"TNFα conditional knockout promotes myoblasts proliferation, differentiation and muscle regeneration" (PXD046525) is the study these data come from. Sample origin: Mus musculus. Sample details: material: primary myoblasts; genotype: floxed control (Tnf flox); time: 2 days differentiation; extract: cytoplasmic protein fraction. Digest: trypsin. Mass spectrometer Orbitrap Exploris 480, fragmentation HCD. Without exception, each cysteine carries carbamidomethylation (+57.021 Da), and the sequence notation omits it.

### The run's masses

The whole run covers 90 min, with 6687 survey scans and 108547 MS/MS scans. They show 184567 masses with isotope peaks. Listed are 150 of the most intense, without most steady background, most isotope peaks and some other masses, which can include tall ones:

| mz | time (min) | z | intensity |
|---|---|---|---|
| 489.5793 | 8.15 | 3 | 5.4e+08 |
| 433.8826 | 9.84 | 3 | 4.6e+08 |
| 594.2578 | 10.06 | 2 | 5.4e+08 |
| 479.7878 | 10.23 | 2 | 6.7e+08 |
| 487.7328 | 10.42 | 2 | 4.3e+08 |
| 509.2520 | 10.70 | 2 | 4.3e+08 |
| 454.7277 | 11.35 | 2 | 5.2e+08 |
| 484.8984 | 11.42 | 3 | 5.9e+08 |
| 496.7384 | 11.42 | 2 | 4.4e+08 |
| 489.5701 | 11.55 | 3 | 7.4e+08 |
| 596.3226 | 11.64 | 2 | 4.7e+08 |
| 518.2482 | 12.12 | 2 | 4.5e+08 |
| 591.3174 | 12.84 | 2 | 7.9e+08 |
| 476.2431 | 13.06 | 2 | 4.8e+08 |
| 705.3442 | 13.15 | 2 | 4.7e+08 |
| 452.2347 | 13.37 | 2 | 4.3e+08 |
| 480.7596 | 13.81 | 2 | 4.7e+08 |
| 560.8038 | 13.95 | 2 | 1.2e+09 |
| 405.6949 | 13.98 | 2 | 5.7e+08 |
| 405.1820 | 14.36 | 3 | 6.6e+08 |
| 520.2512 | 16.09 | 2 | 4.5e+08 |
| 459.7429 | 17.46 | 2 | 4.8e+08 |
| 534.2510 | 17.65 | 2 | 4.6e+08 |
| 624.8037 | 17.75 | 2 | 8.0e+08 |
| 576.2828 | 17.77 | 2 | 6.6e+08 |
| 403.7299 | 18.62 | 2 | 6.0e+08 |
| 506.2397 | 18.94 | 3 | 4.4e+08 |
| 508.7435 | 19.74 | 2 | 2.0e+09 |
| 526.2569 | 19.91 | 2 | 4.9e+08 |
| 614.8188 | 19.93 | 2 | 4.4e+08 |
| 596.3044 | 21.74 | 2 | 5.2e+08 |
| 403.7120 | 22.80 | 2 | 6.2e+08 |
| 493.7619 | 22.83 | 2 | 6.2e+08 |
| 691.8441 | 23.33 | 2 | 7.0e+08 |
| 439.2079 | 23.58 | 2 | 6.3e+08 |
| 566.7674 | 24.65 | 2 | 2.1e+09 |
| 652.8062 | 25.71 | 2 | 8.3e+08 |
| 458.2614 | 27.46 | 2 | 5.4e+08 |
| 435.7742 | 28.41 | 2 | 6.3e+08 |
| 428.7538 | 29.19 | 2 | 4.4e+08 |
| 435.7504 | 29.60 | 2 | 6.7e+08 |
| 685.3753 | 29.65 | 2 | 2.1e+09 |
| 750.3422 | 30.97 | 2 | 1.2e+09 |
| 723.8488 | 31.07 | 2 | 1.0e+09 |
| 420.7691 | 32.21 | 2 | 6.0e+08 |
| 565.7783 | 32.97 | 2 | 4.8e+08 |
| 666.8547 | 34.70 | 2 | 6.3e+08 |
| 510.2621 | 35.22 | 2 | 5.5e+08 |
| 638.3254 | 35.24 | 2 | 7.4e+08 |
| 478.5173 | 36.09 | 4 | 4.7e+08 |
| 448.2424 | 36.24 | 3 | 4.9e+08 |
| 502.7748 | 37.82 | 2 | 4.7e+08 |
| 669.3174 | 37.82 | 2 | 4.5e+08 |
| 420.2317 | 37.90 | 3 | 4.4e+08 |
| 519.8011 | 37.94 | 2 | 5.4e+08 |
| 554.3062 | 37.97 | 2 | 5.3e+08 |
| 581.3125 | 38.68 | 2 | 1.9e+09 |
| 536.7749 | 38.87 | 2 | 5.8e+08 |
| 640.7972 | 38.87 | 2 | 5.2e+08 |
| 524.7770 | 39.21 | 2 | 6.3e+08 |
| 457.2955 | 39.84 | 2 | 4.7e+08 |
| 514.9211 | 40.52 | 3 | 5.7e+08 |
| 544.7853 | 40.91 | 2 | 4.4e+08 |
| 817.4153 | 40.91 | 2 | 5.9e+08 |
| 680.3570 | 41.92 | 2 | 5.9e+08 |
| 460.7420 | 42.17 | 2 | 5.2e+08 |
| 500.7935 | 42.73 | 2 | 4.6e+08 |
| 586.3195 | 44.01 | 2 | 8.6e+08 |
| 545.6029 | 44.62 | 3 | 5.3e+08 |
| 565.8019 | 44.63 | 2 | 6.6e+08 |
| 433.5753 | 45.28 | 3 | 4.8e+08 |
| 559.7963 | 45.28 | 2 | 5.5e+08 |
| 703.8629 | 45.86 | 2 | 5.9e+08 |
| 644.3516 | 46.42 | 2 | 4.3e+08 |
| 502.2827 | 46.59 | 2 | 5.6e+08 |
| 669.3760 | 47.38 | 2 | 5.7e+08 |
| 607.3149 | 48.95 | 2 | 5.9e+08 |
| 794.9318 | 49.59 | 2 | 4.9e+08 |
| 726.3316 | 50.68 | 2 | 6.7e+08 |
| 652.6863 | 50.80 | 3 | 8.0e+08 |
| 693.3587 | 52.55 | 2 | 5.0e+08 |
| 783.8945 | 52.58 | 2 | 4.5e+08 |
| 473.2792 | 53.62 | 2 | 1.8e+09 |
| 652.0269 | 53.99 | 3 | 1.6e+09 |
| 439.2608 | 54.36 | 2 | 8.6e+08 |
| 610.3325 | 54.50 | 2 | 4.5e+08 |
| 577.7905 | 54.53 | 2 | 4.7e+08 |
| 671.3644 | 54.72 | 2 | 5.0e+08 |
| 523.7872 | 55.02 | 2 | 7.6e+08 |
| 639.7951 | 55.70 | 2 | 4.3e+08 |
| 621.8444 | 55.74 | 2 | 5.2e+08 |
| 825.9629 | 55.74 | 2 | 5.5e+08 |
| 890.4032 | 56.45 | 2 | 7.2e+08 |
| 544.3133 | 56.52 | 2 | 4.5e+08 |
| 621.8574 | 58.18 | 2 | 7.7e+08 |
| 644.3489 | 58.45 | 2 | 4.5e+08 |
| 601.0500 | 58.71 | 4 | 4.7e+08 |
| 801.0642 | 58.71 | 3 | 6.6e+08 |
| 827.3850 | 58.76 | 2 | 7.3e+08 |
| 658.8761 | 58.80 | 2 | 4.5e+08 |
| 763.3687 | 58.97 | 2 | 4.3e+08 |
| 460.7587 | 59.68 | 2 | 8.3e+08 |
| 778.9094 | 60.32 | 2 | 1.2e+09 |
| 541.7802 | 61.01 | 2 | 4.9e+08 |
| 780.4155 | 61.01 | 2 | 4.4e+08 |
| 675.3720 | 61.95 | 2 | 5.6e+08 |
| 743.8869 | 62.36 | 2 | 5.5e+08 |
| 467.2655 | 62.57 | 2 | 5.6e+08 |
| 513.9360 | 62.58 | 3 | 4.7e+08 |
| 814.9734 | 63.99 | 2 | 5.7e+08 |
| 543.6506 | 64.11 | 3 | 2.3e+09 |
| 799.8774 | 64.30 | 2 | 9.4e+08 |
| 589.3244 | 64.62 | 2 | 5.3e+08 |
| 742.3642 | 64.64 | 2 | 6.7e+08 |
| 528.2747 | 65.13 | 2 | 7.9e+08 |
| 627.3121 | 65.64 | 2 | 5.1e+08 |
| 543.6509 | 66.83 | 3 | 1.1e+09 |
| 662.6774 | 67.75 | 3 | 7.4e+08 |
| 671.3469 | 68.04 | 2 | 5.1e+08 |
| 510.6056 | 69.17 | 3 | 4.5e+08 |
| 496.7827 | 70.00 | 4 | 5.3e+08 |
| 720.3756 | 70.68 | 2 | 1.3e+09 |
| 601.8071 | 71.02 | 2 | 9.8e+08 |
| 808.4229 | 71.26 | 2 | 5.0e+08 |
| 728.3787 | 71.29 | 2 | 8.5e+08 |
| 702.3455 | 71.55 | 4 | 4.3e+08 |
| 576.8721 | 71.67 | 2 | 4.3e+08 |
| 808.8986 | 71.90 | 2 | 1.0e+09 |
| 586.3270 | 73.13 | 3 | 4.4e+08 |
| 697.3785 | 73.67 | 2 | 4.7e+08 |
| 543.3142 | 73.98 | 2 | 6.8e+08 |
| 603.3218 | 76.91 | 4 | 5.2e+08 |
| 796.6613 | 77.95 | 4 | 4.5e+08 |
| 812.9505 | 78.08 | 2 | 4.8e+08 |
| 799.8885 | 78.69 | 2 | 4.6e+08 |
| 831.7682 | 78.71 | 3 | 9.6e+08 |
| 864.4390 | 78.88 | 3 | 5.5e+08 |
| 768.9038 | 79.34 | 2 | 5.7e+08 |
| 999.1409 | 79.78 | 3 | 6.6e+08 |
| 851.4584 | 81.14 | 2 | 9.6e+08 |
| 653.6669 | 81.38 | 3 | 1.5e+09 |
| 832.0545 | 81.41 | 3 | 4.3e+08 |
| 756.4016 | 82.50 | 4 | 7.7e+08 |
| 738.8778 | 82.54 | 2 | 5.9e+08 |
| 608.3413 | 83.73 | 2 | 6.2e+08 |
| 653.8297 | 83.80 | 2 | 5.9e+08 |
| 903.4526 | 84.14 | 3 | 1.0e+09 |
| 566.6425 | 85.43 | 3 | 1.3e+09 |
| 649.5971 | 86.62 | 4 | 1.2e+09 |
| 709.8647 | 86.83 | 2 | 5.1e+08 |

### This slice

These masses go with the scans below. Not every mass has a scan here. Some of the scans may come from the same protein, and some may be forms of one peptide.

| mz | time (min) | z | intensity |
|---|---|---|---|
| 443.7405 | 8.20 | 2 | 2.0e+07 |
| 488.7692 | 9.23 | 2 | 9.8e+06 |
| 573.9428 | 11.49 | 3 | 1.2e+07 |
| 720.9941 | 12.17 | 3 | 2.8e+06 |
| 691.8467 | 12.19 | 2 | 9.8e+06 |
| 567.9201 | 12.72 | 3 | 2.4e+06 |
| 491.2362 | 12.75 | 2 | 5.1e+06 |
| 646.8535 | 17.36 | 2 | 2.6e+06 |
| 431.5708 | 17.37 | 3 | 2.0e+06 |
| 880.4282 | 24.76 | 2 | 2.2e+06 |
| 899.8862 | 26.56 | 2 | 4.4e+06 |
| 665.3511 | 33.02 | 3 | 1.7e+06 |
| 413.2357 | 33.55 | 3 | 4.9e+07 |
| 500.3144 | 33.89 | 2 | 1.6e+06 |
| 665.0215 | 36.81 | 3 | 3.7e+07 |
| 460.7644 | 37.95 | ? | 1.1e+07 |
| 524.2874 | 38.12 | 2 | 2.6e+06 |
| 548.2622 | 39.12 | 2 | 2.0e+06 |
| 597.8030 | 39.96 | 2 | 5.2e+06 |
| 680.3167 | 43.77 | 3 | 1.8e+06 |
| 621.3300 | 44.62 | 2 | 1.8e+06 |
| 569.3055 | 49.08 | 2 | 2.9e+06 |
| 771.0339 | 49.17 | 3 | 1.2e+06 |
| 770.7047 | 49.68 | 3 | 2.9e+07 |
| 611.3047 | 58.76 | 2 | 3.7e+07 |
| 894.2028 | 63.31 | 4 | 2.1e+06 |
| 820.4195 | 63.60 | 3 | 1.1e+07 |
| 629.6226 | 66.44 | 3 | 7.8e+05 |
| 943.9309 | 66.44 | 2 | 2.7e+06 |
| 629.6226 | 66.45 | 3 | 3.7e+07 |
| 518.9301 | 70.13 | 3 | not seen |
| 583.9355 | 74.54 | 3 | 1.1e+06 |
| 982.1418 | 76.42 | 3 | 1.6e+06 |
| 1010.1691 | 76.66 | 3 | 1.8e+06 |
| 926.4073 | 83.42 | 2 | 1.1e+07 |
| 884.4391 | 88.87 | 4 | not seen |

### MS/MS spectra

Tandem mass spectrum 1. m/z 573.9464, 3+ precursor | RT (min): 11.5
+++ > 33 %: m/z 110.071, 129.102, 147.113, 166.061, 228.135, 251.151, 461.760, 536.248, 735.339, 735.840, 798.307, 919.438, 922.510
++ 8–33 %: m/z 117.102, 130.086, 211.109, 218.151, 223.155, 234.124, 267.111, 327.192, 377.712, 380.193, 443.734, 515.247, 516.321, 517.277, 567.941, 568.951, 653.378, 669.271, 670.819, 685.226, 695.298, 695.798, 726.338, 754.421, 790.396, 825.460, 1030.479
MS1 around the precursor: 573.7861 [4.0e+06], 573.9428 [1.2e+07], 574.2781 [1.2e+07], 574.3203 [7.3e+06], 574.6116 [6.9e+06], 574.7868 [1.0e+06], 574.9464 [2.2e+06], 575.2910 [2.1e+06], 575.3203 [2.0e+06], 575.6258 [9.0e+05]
Potential peptides: unidentified

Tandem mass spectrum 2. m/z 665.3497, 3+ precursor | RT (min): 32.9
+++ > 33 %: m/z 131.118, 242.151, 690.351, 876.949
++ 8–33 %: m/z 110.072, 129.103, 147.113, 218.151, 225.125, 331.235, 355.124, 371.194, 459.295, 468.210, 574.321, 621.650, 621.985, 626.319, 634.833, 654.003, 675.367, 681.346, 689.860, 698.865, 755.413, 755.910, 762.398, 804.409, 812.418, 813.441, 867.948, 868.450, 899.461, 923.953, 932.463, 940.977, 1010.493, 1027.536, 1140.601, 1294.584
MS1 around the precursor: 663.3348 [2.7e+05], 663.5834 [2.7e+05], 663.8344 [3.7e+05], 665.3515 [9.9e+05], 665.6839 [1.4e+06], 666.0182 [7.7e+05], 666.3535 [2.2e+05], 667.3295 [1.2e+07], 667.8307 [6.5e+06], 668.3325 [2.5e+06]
Potential peptides:
1. LQENLQQLQHSTN[Deamidated]QLAK - very high
Identified fragments:
147.113,y1
218.151,y2
331.235,y3
459.295,y4
574.321,y5
675.367,y6
762.398,y7
899.461,y8
1140.601,y10
634.833,y11²⁺
698.865,y12²⁺
755.413,y13²⁺
812.418,y14²⁺
876.949,y15²⁺
940.977,y16²⁺
242.151,b2
371.194,b3
129.103,y1-H2O
1010.493,y9-NH3
626.319,y11-NH3²⁺
689.860,y12-H2O²⁺
690.351,y12-NH3²⁺
867.948,y15-H2O²⁺
868.450,y15-NH3²⁺
932.463,y16-NH3²⁺
225.125,b2-NH3
468.210,b4-NH3
110.072,imm(H)
755.910,y13²⁺ 13C

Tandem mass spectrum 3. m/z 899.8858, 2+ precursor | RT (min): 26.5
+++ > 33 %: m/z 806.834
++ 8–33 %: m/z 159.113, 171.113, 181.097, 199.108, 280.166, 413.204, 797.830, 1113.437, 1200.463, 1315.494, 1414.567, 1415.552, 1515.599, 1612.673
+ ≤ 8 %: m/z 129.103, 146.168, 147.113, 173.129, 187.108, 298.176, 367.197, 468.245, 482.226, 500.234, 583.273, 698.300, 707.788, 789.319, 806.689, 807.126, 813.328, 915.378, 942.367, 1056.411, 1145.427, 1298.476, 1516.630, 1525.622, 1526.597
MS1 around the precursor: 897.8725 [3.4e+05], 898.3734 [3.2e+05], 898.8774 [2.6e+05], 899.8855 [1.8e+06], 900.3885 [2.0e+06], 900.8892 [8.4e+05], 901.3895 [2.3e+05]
Potential peptides:
1. SVPTVDSGNEDDDSSFK - very high
Identified fragments:
147.113,y1
468.245,y4
583.273,y5
698.300,y6
813.328,y7
942.367,y8
1056.411,y9
1113.437,y10
1200.463,y11
1315.494,y12
1414.567,y13
707.788,y13²⁺
1515.599,y14
1612.673,y15
806.834,y15²⁺
187.108,b2
129.103,y1-H2O
1298.476,y12-NH3
797.830,y15-H2O²⁺
367.197,b4-H2O
159.113,a2
171.113,internal-PT-CO
181.097,internal-PT-H2O
199.108,internal-PT
280.166,internal-VPT-H2O
298.176,internal-VPT
413.204,internal-PTVD
500.234,internal-PTVDS

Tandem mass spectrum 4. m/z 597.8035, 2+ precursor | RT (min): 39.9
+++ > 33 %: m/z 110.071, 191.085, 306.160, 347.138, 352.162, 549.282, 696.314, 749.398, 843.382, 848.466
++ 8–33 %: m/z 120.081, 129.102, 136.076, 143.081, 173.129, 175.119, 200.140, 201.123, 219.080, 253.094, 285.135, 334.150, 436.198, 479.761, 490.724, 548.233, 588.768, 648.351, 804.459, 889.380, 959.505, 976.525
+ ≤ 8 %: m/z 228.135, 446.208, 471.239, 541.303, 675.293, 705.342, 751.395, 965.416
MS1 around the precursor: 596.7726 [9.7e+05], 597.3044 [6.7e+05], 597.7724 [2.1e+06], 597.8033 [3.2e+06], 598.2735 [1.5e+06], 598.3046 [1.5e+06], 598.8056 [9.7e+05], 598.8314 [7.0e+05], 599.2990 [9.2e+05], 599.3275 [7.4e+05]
Potential peptides:
1. SMQVTVLTCR - very high
Identified fragments:
175.119,y1
436.198,y3
549.282,y4
648.351,y5
749.398,y6
848.466,y7
976.525,y8
219.080,b2
347.138,b3
446.208,b4
959.505,y8-NH3
479.761,y8-H2O²⁺
191.085,a2
173.129,internal-VT-CO
200.140,internal-QV-CO
201.123,internal-VT
228.135,internal-QV
Another precursor seems to contribute: VDHFGFADMR/2 at m/z 597.77, with y2 306.160, b3 352.162, y6 696.314, y7 843.382, b8 889.380

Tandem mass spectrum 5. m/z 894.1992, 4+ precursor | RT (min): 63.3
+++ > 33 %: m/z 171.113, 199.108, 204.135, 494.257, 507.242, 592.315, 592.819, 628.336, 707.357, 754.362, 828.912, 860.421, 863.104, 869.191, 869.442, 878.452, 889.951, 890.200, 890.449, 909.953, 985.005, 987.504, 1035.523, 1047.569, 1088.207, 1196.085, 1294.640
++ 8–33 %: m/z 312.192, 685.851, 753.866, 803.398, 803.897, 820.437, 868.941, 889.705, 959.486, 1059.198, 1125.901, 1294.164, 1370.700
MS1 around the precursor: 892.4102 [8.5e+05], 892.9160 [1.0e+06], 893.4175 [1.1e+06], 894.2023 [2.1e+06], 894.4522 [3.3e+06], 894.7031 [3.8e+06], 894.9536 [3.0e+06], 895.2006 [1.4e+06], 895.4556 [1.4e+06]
Potential peptides:
1. TPLSAAAHTHPVYCVNVVGTQN[Deamidated]AHNLISISTDGK - very high
Identified fragments:
204.135,y2
507.242,y5
707.357,y7
820.437,y8
1047.569,y10
592.819,y11²⁺
628.336,y12²⁺
1370.700,y13
685.851,y13²⁺
828.912,y16²⁺
878.452,y17²⁺
985.005,y19²⁺
1196.085,y22²⁺
1294.164,y24²⁺
863.104,y24³⁺
1035.523,y29³⁺
1059.198,y30³⁺
1088.207,y31³⁺
1125.901,y32³⁺
868.941,y33⁴⁺
199.108,b2
312.192,b3
987.504,b10
494.257,b10²⁺
592.315,b12²⁺
753.866,b14²⁺
803.398,b15²⁺
860.421,b16²⁺
909.953,b17²⁺
959.486,b18²⁺
869.442,y17-H2O²⁺
171.113,a2
889.705,precursor-H2O⁴⁺
889.951,precursor-NH3⁴⁺
754.362,b14²⁺ 13C
803.897,b15²⁺ 13C
869.191,y33⁴⁺ 13C
890.200,precursor-NH3⁴⁺ 13C
890.449,precursor-NH3⁴⁺ 13C2

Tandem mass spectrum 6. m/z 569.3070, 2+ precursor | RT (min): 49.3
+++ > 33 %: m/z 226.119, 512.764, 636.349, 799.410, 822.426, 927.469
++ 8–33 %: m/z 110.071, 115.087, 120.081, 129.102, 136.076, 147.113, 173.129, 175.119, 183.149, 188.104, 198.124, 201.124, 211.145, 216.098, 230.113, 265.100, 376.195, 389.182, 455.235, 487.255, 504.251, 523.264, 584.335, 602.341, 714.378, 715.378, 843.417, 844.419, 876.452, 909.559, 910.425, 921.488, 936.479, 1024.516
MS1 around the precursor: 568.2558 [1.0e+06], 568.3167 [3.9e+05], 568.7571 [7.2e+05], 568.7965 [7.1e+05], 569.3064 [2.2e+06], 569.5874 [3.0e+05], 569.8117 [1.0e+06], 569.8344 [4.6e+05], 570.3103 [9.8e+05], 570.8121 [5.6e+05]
Potential peptides:
1. LPQYIFNSR - very high
Identified fragments:
175.119,y1
376.195,y3
523.264,y4
636.349,y5
799.410,y6
927.469,y7
1024.516,y8
512.764,y8²⁺
211.145,b2
876.452,b7
455.235,y7-H2O²⁺
504.251,y8-NH3²⁺
183.149,a2
198.124,internal-PQ-CO
226.119,internal-PQ
389.182,internal-PQY
120.081,imm(F)
136.076,imm(Y)

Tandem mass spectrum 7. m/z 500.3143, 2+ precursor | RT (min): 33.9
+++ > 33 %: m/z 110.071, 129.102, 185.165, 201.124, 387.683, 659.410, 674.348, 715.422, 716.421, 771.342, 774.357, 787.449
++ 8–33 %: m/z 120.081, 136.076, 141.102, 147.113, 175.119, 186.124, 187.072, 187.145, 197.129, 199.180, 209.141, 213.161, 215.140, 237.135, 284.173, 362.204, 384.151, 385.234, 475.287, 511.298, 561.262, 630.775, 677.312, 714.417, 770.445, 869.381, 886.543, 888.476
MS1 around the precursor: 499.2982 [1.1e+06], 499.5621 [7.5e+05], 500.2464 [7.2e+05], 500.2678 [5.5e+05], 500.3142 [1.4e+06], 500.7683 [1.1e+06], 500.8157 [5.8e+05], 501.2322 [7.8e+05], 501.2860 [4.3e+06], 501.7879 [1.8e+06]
Potential peptides:
1. IVQALLTNK - very high
Identified fragments:
147.113,y1
362.204,y3
475.287,y4
659.410,y6
886.543,y8
213.161,b2
129.102,y1-H2O
770.445,y7-NH3
385.234,y7-H2O²⁺
185.165,a2

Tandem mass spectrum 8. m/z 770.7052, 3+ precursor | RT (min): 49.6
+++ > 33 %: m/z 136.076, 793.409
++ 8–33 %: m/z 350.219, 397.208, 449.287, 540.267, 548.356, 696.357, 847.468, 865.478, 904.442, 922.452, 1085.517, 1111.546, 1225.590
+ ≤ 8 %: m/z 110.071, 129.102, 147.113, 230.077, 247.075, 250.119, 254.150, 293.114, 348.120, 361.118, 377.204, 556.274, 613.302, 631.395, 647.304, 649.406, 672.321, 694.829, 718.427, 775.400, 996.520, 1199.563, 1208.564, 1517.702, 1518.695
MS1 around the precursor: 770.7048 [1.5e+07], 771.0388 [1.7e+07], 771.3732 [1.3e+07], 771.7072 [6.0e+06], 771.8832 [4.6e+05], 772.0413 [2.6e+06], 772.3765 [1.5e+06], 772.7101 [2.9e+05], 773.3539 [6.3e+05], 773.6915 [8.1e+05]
Potential peptides:
1. VIHVVTSEMDNYEPGVYTEK - very high
Identified fragments:
147.113,y1
377.204,y3
540.267,y4
696.357,y6
793.409,y7
397.208,y7²⁺
922.452,y8
1085.517,y9
1199.563,y10
350.219,b3
449.287,b4
548.356,b5
649.406,b6
865.478,b8
996.520,b9
1111.546,b10
556.274,b10²⁺
1225.590,b11
613.302,b11²⁺
694.829,b12²⁺
1517.702,b13
129.102,y1-H2O
775.400,y7-H2O
904.442,y8-H2O
631.395,b6-H2O
718.427,b7-H2O
847.468,b8-H2O
1208.564,b11-NH3
230.077,internal-DN
247.075,internal-MD
254.150,internal-PGV
293.114,internal-YE
348.120,internal-SEM
361.118,internal-MDN
647.304,internal-PGVYTE
110.071,imm(H)
136.076,imm(Y)
1518.695,b13 13C

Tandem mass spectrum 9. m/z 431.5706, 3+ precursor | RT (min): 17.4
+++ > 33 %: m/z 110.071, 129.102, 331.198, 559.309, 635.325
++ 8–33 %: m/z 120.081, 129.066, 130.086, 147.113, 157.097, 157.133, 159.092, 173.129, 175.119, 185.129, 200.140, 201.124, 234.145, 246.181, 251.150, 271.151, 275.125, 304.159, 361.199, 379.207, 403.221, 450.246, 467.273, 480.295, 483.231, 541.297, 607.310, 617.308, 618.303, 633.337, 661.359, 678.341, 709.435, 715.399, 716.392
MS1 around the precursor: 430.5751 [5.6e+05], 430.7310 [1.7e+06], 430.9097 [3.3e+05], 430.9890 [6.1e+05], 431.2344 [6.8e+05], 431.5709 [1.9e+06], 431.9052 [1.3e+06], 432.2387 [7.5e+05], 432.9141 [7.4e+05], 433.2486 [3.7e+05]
Potential peptides:
1. HLQAQGVEVPSK - very high
Identified fragments:
147.113,y1
234.145,y2
331.198,y3
559.309,y5
715.399,y7
251.150,b2
379.207,b3
450.246,b4
635.325,b6
129.102,y1-H2O
130.086,y1-NH3
157.097,y3-H2O²⁺
541.297,y5-H2O
271.151,y5-H2O²⁺
361.199,b3-H2O
618.303,b6-NH3
110.071,imm(H)

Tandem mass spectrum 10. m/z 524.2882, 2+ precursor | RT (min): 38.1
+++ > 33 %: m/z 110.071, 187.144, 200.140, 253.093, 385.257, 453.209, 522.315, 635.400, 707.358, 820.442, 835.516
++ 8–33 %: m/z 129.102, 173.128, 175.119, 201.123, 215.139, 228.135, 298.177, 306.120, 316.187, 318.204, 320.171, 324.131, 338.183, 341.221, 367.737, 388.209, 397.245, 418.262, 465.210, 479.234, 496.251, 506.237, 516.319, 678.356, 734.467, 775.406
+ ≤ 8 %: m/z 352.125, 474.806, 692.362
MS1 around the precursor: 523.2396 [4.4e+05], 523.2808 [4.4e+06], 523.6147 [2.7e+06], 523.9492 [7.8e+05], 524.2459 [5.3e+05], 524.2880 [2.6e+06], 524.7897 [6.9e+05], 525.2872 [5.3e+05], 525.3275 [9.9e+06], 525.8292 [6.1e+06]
Potential peptides:
1. NLISISTDGK - very low
Identified fragments:
707.358,y7
820.442,y8
228.135,b2
341.221,b3
129.102,y1-H2O
200.140,a2

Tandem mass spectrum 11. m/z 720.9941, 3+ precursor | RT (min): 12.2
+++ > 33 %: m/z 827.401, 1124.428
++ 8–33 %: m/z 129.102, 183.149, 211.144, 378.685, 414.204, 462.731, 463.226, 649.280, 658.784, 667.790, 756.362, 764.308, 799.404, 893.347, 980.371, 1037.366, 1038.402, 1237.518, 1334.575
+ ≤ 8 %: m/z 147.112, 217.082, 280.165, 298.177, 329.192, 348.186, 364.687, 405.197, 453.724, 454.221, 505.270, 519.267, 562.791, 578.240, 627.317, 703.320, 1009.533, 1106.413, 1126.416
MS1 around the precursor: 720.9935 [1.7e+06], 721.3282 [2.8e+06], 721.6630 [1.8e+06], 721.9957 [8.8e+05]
Potential peptides:
1. TARPNSEAPLSGSEDADDSNK - very high
Identified fragments:
147.112,y1
348.186,y3
578.240,y5
649.280,y6
764.308,y7
893.347,y8
980.371,y9
1124.428,y11
1237.518,y12
1334.575,y13
667.790,y13²⁺
703.320,y14²⁺
329.192,b3
627.317,b6
756.362,b7
378.685,b7²⁺
827.401,b8
414.204,b8²⁺
462.731,b9²⁺
519.267,b10²⁺
562.791,b11²⁺
129.102,y1-H2O
1106.413,y11-H2O
658.784,y13-H2O²⁺
405.197,b8-H2O²⁺
453.724,b9-H2O²⁺
454.221,b9-NH3²⁺
799.404,a8
183.149,internal-PL-CO
211.144,internal-PL
217.082,internal-SE
280.165,internal-PLS-H2O
298.177,internal-PLS

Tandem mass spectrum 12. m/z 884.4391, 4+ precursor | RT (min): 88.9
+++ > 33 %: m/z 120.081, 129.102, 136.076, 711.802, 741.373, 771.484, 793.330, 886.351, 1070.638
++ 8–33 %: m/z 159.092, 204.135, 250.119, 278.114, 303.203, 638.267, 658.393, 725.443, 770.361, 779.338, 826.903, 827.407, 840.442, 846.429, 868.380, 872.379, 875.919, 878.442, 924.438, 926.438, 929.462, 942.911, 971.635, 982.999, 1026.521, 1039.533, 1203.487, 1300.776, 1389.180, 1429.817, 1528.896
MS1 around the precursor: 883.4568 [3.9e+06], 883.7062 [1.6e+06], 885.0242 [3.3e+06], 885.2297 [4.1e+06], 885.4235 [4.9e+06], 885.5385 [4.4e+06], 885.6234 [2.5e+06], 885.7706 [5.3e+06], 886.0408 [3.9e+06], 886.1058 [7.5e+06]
Potential peptides:
1. INTAIQDMPESQEIAQLLSGSYIHYFHCLR - low
Identified fragments:
770.361,y12²⁺
826.903,y13²⁺
982.999,y16²⁺
1039.533,y17²⁺
120.081,imm(F)
136.076,imm(Y)
827.407,y13²⁺ 13C

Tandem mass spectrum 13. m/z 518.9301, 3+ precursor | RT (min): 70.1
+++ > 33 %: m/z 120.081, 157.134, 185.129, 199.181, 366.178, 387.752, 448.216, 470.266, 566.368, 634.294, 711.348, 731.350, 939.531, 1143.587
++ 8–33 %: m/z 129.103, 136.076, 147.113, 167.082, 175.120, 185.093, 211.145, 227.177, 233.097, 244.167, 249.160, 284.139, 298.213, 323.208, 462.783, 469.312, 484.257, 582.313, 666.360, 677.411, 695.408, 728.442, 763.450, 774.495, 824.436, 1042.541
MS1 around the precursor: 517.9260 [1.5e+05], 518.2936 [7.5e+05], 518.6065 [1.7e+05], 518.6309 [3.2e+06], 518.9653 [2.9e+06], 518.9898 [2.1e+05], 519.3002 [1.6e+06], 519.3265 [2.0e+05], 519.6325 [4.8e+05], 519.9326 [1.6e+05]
Potential peptides:
1. VHMTLELPWSADR - very high
Identified fragments:
175.120,y1
448.216,y4
634.294,y5
731.350,y6
366.178,y6²⁺
582.313,b5
711.348,b6
824.436,b7
484.257,internal-LPWS

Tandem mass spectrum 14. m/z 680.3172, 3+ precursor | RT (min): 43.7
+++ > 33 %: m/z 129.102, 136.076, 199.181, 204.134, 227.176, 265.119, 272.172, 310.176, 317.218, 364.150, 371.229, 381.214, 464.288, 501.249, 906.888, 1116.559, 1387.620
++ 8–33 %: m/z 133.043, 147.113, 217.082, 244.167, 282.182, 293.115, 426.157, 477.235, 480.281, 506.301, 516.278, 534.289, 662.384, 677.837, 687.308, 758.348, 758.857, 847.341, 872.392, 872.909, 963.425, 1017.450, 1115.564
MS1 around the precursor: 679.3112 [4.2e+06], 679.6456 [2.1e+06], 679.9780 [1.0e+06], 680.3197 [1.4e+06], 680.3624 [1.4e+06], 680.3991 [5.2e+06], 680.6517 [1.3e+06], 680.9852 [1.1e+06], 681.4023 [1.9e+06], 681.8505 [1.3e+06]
Potential peptides:
1. LLACGHPCIGLCGEPCPK - very high
Identified fragments:
147.113,y1
244.167,y2
501.249,y4
687.308,y6
847.341,y7
1017.450,y9
1387.620,y12
906.888,y16²⁺
963.425,y17²⁺
227.176,b2
129.102,y1-H2O
199.181,a2
426.157,internal-ACGH
133.043,imm(C(cam))

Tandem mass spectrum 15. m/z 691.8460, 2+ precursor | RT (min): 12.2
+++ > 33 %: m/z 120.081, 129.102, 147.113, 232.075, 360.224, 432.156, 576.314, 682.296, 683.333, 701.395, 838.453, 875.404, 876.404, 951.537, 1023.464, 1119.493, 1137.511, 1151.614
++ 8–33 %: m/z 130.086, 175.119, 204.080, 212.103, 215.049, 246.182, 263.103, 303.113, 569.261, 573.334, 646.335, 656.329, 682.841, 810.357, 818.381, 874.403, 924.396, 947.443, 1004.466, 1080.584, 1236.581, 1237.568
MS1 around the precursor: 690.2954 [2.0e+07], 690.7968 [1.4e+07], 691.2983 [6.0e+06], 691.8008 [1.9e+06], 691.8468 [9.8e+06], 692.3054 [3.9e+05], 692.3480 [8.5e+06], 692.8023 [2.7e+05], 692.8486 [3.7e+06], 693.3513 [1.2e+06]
Potential peptides:
1. ACAELHQNVNVK - very high
Identified fragments:
147.113,y1
246.182,y2
360.224,y3
573.334,y5
701.395,y6
838.453,y7
951.537,y8
1080.584,y9
1151.614,y10
576.314,y10²⁺
656.329,y11²⁺
232.075,b2
303.113,b3
432.156,b4
682.296,b6
810.357,b7
924.396,b8
1023.464,b9
1137.511,b10
569.261,b10²⁺
1236.581,b11
129.102,y1-H2O
130.086,y1-NH3
1119.493,b10-H2O
204.080,a2
682.841,precursor-H2O²⁺
683.333,precursor-NH3²⁺

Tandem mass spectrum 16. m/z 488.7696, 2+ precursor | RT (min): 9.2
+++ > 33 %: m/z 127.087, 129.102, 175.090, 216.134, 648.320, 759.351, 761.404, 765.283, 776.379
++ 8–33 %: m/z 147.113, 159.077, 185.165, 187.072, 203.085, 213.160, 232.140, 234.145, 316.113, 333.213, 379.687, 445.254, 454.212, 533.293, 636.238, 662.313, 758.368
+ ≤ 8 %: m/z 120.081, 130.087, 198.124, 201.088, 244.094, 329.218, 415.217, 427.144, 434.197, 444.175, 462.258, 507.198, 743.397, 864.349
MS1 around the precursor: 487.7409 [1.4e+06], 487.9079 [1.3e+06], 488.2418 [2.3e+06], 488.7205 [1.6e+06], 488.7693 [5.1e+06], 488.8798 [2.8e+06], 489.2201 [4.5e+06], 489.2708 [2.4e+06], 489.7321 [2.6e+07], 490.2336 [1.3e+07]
Potential peptides:
1. SKLDAEVSK - very high
Identified fragments:
147.113,y1
234.145,y2
333.213,y3
462.258,y4
533.293,y5
648.320,y6
761.404,y7
445.254,y8²⁺
216.134,b2
329.218,b3
743.397,b7
129.102,y1-H2O
130.087,y1-NH3
198.124,b2-H2O
316.113,internal-DAE

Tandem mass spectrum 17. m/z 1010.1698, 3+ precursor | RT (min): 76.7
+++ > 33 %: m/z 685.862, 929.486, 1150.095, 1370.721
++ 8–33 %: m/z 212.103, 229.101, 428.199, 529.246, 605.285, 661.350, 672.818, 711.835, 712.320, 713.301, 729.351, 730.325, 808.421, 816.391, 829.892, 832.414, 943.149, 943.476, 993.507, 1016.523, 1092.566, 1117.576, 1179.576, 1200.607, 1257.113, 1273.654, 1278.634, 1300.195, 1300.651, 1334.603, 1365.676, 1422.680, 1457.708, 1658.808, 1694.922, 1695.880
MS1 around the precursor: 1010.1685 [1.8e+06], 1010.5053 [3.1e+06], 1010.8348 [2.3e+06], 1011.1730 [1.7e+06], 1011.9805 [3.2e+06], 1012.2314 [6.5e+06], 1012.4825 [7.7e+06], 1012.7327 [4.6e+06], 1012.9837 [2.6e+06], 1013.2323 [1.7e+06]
Potential peptides:
1. NSPMAQTPPCHLPNIPGVTSPGALIEDSK - high
Identified fragments:
929.486,y9
1016.523,y10
1117.576,y11
1273.654,y13
1370.721,y14
685.862,y14²⁺
1694.922,y17
1150.095,y22²⁺
1200.607,y23²⁺
1365.676,y26²⁺
943.149,y27³⁺
1457.708,y28²⁺
730.325,b7
1334.603,b12
1658.808,b15
829.892,b15²⁺
1092.566,y21-H2O²⁺
712.320,b7-H2O
713.301,b7-NH3
212.103,internal-PN
229.101,internal-PM
428.199,internal-PMAQ
529.246,internal-PMAQT
605.285,internal-PPCHL
943.476,y27³⁺ 13C

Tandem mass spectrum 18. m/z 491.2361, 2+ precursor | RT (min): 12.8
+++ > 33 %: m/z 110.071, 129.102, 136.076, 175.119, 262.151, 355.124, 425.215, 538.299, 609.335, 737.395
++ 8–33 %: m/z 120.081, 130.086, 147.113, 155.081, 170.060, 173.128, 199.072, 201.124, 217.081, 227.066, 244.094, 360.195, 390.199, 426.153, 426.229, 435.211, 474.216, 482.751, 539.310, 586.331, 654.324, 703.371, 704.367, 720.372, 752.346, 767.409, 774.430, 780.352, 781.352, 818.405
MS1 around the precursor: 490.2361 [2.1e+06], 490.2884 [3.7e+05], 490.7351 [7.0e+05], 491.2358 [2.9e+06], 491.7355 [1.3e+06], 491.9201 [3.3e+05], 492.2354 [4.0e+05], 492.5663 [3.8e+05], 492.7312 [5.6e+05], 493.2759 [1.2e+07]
Potential peptides:
1. EDQALYSR - very high
Identified fragments:
175.119,y1
262.151,y2
425.215,y3
538.299,y4
609.335,y5
737.395,y6
720.372,y6-NH3
360.195,y6-H2O²⁺
227.066,b2-H2O
355.124,b3-H2O
217.081,a2
244.094,internal-DQ
136.076,imm(Y)

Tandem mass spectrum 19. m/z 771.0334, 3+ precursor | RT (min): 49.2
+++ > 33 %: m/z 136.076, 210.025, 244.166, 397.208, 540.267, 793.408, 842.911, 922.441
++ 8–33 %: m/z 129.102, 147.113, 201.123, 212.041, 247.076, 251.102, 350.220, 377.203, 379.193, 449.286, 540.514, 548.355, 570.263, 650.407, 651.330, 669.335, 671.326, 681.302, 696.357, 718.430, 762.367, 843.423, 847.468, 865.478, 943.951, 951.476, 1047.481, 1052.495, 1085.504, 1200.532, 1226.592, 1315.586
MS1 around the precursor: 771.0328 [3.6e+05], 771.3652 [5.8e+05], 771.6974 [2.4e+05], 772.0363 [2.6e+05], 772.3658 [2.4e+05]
Compared with scan 8, the neutral mass is about 0.98 Da heavier. The peaks in common include that scan's y1, y3, y4, y6, y7, y7²⁺, y8 and y9. Moved by the same mass: that scan's y10 to 1200.532.
Potential peptides:
1. VIHVVTSEMDN[Deamidated]YEPGVYTEK - very high
Identified fragments:
147.113,y1
377.203,y3
540.267,y4
696.357,y6
793.408,y7
397.208,y7²⁺
922.441,y8
1085.504,y9
1200.532,y10
1315.586,y11
350.220,b3
449.286,b4
548.355,b5
865.478,b8
129.102,y1-H2O
718.430,b7-H2O
847.468,b8-H2O
201.123,internal-VT
247.076,internal-MD
136.076,imm(Y)

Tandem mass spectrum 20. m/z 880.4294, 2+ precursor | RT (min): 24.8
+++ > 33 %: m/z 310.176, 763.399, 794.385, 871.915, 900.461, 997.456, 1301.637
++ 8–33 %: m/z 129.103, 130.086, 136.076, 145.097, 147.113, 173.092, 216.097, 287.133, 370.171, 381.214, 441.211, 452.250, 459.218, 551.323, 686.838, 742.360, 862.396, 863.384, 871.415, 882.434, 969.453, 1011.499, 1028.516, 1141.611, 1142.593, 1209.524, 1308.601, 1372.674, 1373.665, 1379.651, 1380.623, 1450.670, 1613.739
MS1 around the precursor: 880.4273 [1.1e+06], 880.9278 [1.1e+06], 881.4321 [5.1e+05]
Potential peptides:
1. TASQACLQHPDVAAYK - very high
Identified fragments:
147.113,y1
310.176,y2
381.214,y3
452.250,y4
551.323,y5
763.399,y7
900.461,y8
1028.516,y9
1141.611,y10
1301.637,y11
1372.674,y12
686.838,y12²⁺
794.385,y14²⁺
173.092,b2
459.218,b5
997.456,b9
1209.524,b11
1308.601,b12
1379.651,b13
1450.670,b14
1613.739,b15
129.103,y1-H2O
130.086,y1-NH3
882.434,y8-H2O
1011.499,y9-NH3
742.360,y13-NH3²⁺
370.171,b4-H2O
441.211,b5-H2O
145.097,a2
969.453,a9
871.415,precursor-H2O²⁺
871.915,precursor-NH3²⁺
216.097,internal-SQ
287.133,internal-ASQ
136.076,imm(Y)

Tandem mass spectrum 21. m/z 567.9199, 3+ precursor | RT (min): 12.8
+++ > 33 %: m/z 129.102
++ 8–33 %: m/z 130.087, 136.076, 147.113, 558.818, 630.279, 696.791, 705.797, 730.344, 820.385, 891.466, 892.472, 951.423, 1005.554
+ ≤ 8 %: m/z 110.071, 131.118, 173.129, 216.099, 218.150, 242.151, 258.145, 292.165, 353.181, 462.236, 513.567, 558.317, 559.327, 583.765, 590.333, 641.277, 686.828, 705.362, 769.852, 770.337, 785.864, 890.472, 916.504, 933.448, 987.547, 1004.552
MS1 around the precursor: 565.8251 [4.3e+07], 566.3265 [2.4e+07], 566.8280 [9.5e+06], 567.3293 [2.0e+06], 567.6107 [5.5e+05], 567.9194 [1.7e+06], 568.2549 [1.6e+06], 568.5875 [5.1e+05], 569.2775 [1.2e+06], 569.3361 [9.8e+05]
Potential peptides:
1. YKEN[Deamidated]SQMDDKWEK - very high
Identified fragments:
147.113,y1
462.236,y3
590.333,y4
705.362,y5
353.181,y5²⁺
820.385,y6
951.423,y7
583.765,y9²⁺
641.277,y10²⁺
705.797,y11²⁺
769.852,y12²⁺
513.567,y12³⁺
292.165,b2
129.102,y1-H2O
130.087,y1-NH3
258.145,y2-H2O
696.791,y11-H2O²⁺
136.076,imm(Y)

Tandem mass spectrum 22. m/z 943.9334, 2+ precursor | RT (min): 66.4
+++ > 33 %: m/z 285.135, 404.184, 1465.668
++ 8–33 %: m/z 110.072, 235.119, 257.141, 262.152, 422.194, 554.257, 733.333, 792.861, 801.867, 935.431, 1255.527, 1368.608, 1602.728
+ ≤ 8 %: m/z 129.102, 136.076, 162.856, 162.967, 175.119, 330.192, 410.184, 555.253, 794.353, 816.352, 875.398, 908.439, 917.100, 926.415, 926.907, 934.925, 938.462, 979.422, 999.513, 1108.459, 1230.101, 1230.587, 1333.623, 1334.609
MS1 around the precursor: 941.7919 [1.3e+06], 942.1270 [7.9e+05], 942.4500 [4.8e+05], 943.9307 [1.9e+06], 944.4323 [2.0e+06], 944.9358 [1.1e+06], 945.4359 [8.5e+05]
Potential peptides:
1. HFHPLFEYFDYESR - very high
Identified fragments:
175.119,y1
262.152,y2
554.257,y4
816.352,y6
979.422,y7
1108.459,y8
1255.527,y9
1368.608,y10
1465.668,y11
733.333,y11²⁺
1602.728,y12
801.867,y12²⁺
875.398,y13²⁺
285.135,b2
422.194,b3
908.439,b7
792.861,y12-H2O²⁺
404.184,b3-H2O
257.141,a2
934.925,precursor-H2O²⁺
235.119,internal-HP
110.072,imm(H)
136.076,imm(Y)

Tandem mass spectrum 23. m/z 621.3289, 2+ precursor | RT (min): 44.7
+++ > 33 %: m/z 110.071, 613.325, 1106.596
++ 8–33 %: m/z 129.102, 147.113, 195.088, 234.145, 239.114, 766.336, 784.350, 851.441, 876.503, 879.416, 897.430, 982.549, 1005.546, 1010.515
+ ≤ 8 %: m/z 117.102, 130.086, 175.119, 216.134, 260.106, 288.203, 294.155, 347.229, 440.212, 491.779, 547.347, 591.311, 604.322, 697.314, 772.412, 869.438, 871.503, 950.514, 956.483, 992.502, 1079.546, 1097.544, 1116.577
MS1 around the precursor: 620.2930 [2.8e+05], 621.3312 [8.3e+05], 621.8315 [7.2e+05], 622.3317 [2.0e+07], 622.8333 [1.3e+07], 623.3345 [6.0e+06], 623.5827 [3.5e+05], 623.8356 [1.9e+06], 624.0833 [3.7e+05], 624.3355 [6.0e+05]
Potential peptides:
1. VCPICQVPIR - high
Identified fragments:
175.119,y1
288.203,y2
772.412,y6
982.549,y8
491.779,y8²⁺
260.106,b2

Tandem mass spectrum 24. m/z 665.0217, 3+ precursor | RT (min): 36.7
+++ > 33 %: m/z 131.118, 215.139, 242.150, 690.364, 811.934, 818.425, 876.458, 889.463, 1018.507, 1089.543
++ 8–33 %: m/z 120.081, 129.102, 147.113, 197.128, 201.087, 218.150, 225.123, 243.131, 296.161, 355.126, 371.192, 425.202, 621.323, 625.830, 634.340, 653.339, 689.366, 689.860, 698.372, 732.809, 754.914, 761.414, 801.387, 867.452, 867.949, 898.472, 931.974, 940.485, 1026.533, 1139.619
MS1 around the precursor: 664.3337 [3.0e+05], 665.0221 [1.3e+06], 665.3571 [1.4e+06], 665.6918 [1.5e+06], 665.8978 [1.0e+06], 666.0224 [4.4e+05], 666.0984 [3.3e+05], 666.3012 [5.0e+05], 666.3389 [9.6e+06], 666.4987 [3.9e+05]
Against scan 2, this peptide measures about 0.98 Da lighter. Shared peaks include that scan's b2, b3, y1 and y2. Shifted by that mass, divided by the ion's charge: scan 2's y7 to 761.414, y8 to 898.472, y10 to 1139.619, y11²⁺ to 634.340, y12²⁺ to 698.372.
Potential peptides:
1. LQENLQQLQHSTNQLAK - very high
Identified fragments:
147.113,y1
218.150,y2
761.414,y7
898.472,y8
1026.533,y9
1139.619,y10
634.340,y11²⁺
698.372,y12²⁺
754.914,y13²⁺
811.934,y14²⁺
876.458,y15²⁺
940.485,y16²⁺
242.150,b2
371.192,b3
129.102,y1-H2O
625.830,y11-NH3²⁺
689.366,y12-H2O²⁺
689.860,y12-NH3²⁺
867.452,y15-H2O²⁺
867.949,y15-NH3²⁺
931.974,y16-NH3²⁺
225.123,b2-NH3
690.364,y12-NH3²⁺ 13C

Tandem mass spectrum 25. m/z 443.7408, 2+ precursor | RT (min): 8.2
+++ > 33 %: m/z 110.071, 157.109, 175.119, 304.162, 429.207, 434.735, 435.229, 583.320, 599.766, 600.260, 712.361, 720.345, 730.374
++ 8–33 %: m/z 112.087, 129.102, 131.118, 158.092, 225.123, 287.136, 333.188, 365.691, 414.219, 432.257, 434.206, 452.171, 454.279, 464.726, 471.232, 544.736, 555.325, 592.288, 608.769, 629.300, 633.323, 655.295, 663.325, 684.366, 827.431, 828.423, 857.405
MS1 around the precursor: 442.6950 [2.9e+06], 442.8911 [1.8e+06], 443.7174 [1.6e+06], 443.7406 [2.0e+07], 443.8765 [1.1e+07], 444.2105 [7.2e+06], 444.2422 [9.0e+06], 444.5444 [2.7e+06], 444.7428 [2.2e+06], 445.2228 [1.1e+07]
Potential peptides:
1. RPSLEER - very high
Identified fragments:
175.119,y1
304.162,y2
633.323,y5
730.374,y6
365.691,y6²⁺
454.279,b4
583.320,b5
712.361,b6
157.109,y1-H2O
158.092,y1-NH3
287.136,y2-NH3
555.325,a5
684.366,a6
434.735,precursor-H2O²⁺
435.229,precursor-NH3²⁺
112.087,imm(R-NH3)

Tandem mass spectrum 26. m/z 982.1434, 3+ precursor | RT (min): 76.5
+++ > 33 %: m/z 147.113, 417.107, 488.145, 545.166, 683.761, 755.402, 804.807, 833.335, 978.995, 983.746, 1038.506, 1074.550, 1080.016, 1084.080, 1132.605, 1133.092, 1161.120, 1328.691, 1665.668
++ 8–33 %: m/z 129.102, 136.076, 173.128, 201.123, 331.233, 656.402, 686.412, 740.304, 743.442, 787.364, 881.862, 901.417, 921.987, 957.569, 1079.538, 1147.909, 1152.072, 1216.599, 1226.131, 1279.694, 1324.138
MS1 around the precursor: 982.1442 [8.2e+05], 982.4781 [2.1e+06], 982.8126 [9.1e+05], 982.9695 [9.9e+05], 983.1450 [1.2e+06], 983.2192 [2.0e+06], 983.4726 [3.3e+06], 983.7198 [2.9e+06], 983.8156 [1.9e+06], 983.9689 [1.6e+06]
Potential peptides:
1. YFEAYLPQGTASSSNPSACLNPTVLEK - low
Identified fragments:
147.113,y1
686.412,y6
1328.691,y12
1079.538,y21²⁺
787.364,b6
129.102,y1-H2O
136.076,imm(Y)

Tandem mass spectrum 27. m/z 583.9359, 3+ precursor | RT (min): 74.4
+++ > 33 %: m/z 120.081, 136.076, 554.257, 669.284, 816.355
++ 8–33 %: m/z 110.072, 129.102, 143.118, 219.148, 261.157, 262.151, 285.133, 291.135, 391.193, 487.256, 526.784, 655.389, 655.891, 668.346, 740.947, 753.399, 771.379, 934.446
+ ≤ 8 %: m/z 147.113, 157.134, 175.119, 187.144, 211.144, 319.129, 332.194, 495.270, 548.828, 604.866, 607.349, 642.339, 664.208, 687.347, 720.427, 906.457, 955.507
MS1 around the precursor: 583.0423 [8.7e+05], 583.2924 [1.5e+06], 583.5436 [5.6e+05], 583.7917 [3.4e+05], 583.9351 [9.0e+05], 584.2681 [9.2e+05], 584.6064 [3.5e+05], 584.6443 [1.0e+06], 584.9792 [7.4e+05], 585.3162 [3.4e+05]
Relative to scan 22, this peptide measures about 137.07 Da lighter. The peaks in common include that scan's y1, y2, y4 and y6. Moved by the same mass: scan 22's b3 to 285.133 (b2 here), b7 to 771.379 (b6 here).
Potential peptides:
1. FHPLFEYFDYESR - very high
Identified fragments:
175.119,y1
262.151,y2
391.193,y3
554.257,y4
669.284,y5
816.355,y6
285.133,b2
495.270,b4
642.339,b5
771.379,b6
934.446,b7
906.457,a7
211.144,internal-PL
261.157,internal-LF
487.256,internal-PLFE
110.072,imm(H)
120.081,imm(F)
136.076,imm(Y)

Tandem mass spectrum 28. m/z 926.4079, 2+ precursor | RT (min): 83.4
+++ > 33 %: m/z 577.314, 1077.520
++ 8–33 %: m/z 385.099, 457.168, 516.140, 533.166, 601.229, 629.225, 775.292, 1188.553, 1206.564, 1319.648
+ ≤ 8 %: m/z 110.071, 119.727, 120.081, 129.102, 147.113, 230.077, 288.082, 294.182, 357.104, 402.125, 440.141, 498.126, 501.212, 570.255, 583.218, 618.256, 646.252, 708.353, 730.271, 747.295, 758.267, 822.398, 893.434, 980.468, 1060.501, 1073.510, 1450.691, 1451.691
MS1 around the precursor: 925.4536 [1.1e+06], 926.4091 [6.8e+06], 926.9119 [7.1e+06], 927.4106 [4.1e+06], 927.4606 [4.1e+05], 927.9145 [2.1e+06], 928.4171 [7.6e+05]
Potential peptides:
1. SFNDEWTQLDMFYR - low
Identified fragments:
1073.510,y8
120.081,imm(F)

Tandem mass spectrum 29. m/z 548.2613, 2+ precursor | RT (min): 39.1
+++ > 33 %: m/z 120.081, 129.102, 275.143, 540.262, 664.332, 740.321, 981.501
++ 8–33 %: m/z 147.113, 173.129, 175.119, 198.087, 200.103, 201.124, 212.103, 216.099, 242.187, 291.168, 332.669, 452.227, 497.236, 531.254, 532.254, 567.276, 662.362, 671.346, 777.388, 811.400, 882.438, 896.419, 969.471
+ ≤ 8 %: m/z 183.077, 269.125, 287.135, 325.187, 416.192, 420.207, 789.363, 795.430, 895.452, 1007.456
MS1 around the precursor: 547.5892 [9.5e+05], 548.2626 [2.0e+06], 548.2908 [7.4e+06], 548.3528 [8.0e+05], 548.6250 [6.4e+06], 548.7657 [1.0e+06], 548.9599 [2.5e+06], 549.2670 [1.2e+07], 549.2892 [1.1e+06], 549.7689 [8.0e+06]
Potential peptides:
1. AQENMDLFK - very low
Identified fragments:
147.113,y1
896.419,y7
200.103,b2
129.102,y1-H2O
1007.456,y8-NH3
183.077,b2-NH3
120.081,imm(F)

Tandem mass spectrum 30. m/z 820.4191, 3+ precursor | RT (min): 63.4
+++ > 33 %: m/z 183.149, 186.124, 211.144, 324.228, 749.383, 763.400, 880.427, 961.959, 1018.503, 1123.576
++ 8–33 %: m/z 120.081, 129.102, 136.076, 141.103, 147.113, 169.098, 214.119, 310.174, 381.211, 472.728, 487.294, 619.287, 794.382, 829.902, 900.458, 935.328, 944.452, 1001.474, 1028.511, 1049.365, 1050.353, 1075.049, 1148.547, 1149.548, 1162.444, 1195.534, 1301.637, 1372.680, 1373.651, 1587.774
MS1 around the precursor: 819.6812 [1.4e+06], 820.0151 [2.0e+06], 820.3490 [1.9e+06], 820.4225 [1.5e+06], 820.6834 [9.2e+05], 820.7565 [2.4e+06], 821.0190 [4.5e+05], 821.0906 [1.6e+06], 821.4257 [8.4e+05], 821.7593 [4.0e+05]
Relative to scan 20, this peptide measures about 699.39 Da heavier. Shared peaks include scan 20's y2, y3, y7, y8, y9, y11, y12 and y14²⁺.
Potential peptides:
1. NVPILYTASQACLQHPDVAAYK - very high
Identified fragments:
147.113,y1
310.174,y2
381.211,y3
763.400,y7
900.458,y8
1028.511,y9
1301.637,y11
1372.680,y12
1587.774,y14
794.382,y14²⁺
829.902,y15²⁺
880.427,y16²⁺
961.959,y17²⁺
1018.503,y18²⁺
1075.049,y19²⁺
1123.576,y20²⁺
749.383,y20³⁺
214.119,b2
129.102,y1-H2O
1148.547,b21-NH3²⁺
186.124,a2
183.149,internal-PI-CO
211.144,internal-PI
324.228,internal-PIL
487.294,internal-PILY
136.076,imm(Y)
Another precursor seems to contribute: DMHGDSEYNIM[Oxidation]FGPDICGPGTK/3 at m/z 819.68, with y6 619.287, b8 935.328, y9 944.452, y10 1001.474, b9 1049.365, b10 1162.444

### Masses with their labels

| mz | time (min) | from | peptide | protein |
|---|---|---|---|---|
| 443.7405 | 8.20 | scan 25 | RPSLEER | Ctnna1 (or a close relative) |
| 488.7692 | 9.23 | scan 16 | SKLDAEVSK | Ctnna1 |
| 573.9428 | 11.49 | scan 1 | unknown | - |
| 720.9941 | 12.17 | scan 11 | TARPNSEAPLSGSEDADDSNK | Eif5b |
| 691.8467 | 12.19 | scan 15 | ACAELHQNVNVK | Vps35 |
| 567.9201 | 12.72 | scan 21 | YKEN[Deamidated]SQMDDKWEK | Vps35 |
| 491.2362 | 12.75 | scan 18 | EDQALYSR | Dnph1 |
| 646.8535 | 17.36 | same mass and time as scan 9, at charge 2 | HLQAQGVEVPSK | Eif5b |
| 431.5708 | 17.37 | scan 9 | HLQAQGVEVPSK | Eif5b |
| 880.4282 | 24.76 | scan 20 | TASQACLQHPDVAAYK | Ctnna1 |
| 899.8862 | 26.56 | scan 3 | SVPTVDSGNEDDDSSFK | Eif5b |
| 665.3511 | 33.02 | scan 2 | LQENLQQLQHSTN[Deamidated]QLAK | Stx12 |
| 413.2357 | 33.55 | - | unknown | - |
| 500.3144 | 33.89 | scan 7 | IVQALLTNK | Znfx1 |
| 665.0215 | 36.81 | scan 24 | LQENLQQLQHSTNQLAK | Stx12 |
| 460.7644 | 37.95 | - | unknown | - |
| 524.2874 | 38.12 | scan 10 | NLISISTDGK (only a guess) | Dync1i2, if the peptide is right |
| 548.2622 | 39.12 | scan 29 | AQENMDLFK (only a guess) | Ctnna1, if the peptide is right |
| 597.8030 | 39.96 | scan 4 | SMQVTVLTCR | Psmg1 |
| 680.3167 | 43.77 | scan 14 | LLACGHPCIGLCGEPCPK | Znfx1 |
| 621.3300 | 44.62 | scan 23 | VCPICQVPIR | Znfx1 |
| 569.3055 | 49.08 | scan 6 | LPQYIFNSR | Eif5b |
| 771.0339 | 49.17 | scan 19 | VIHVVTSEMDN[Deamidated]YEPGVYTEK | Ctnna1 |
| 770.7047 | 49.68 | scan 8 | VIHVVTSEMDNYEPGVYTEK | Ctnna1 |
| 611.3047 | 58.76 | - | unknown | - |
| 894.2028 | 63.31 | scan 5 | TPLSAAAHTHPVYCVNVVGTQN[Deamidated]AHNLISISTDGK | Dync1i2 |
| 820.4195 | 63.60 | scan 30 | NVPILYTASQACLQHPDVAAYK | Ctnna1 |
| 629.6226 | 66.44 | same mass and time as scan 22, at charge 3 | HFHPLFEYFDYESR | Vps35 |
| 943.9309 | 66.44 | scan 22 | HFHPLFEYFDYESR | Vps35 |
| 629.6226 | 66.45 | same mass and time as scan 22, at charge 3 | HFHPLFEYFDYESR | Vps35 |
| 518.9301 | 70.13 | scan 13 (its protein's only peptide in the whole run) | VHMTLELPWSADR | Sbno2 (or a close relative) (rests on one peptide) |
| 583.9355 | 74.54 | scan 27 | FHPLFEYFDYESR | Vps35 |
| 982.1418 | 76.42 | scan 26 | YFEAYLPQGTASSSNPSACLNPTVLEK (uncertain) | Dnph1, if the peptide is right |
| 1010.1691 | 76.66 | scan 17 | NSPMAQTPPCHLPNIPGVTSPGALIEDSK | Eif4ebp2 |
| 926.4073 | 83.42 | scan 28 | SFNDEWTQLDMFYR (uncertain) | Aasdhppt, if the peptide is right |
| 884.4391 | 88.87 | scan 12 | INTAIQDMPESQEIAQLLSGSYIHYFHCLR (uncertain) | Cdk5rap3, if the peptide is right |

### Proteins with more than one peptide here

- Scans 3, 6, 9 and 11: 4 peptides of Eukaryotic translation initiation factor 5B (Eif5b, Q05D44). These scans cover residues 127-147, 209-225, 424-435 and 1093-1101 of its 1216 residues.
- Scans 7, 14 and 23: 3 peptides of NFX1-type zinc finger-containing protein 1 (Znfx1, Q8R151). These scans cover residues 625-633, 1535-1552 and 1610-1619 of its 1909 residues.
- Scans 8, 16, 19, 20, 25 and 30: 5 peptides of Catenin alpha-1 (Ctnna1, P26231). These scans cover residues 217-238, 302-308, 552-571 and 696-704 of its 906 residues. 1 of the peptides could also come from a close relative. Scan 29 may belong here too.
- Scans 15, 21, 22 and 27: 4 peptides of Vacuolar protein sorting-associated protein 35 (Vps35, Q9EQH3). These scans cover residues 285-296, 420-433 and 543-555 of its 796 residues.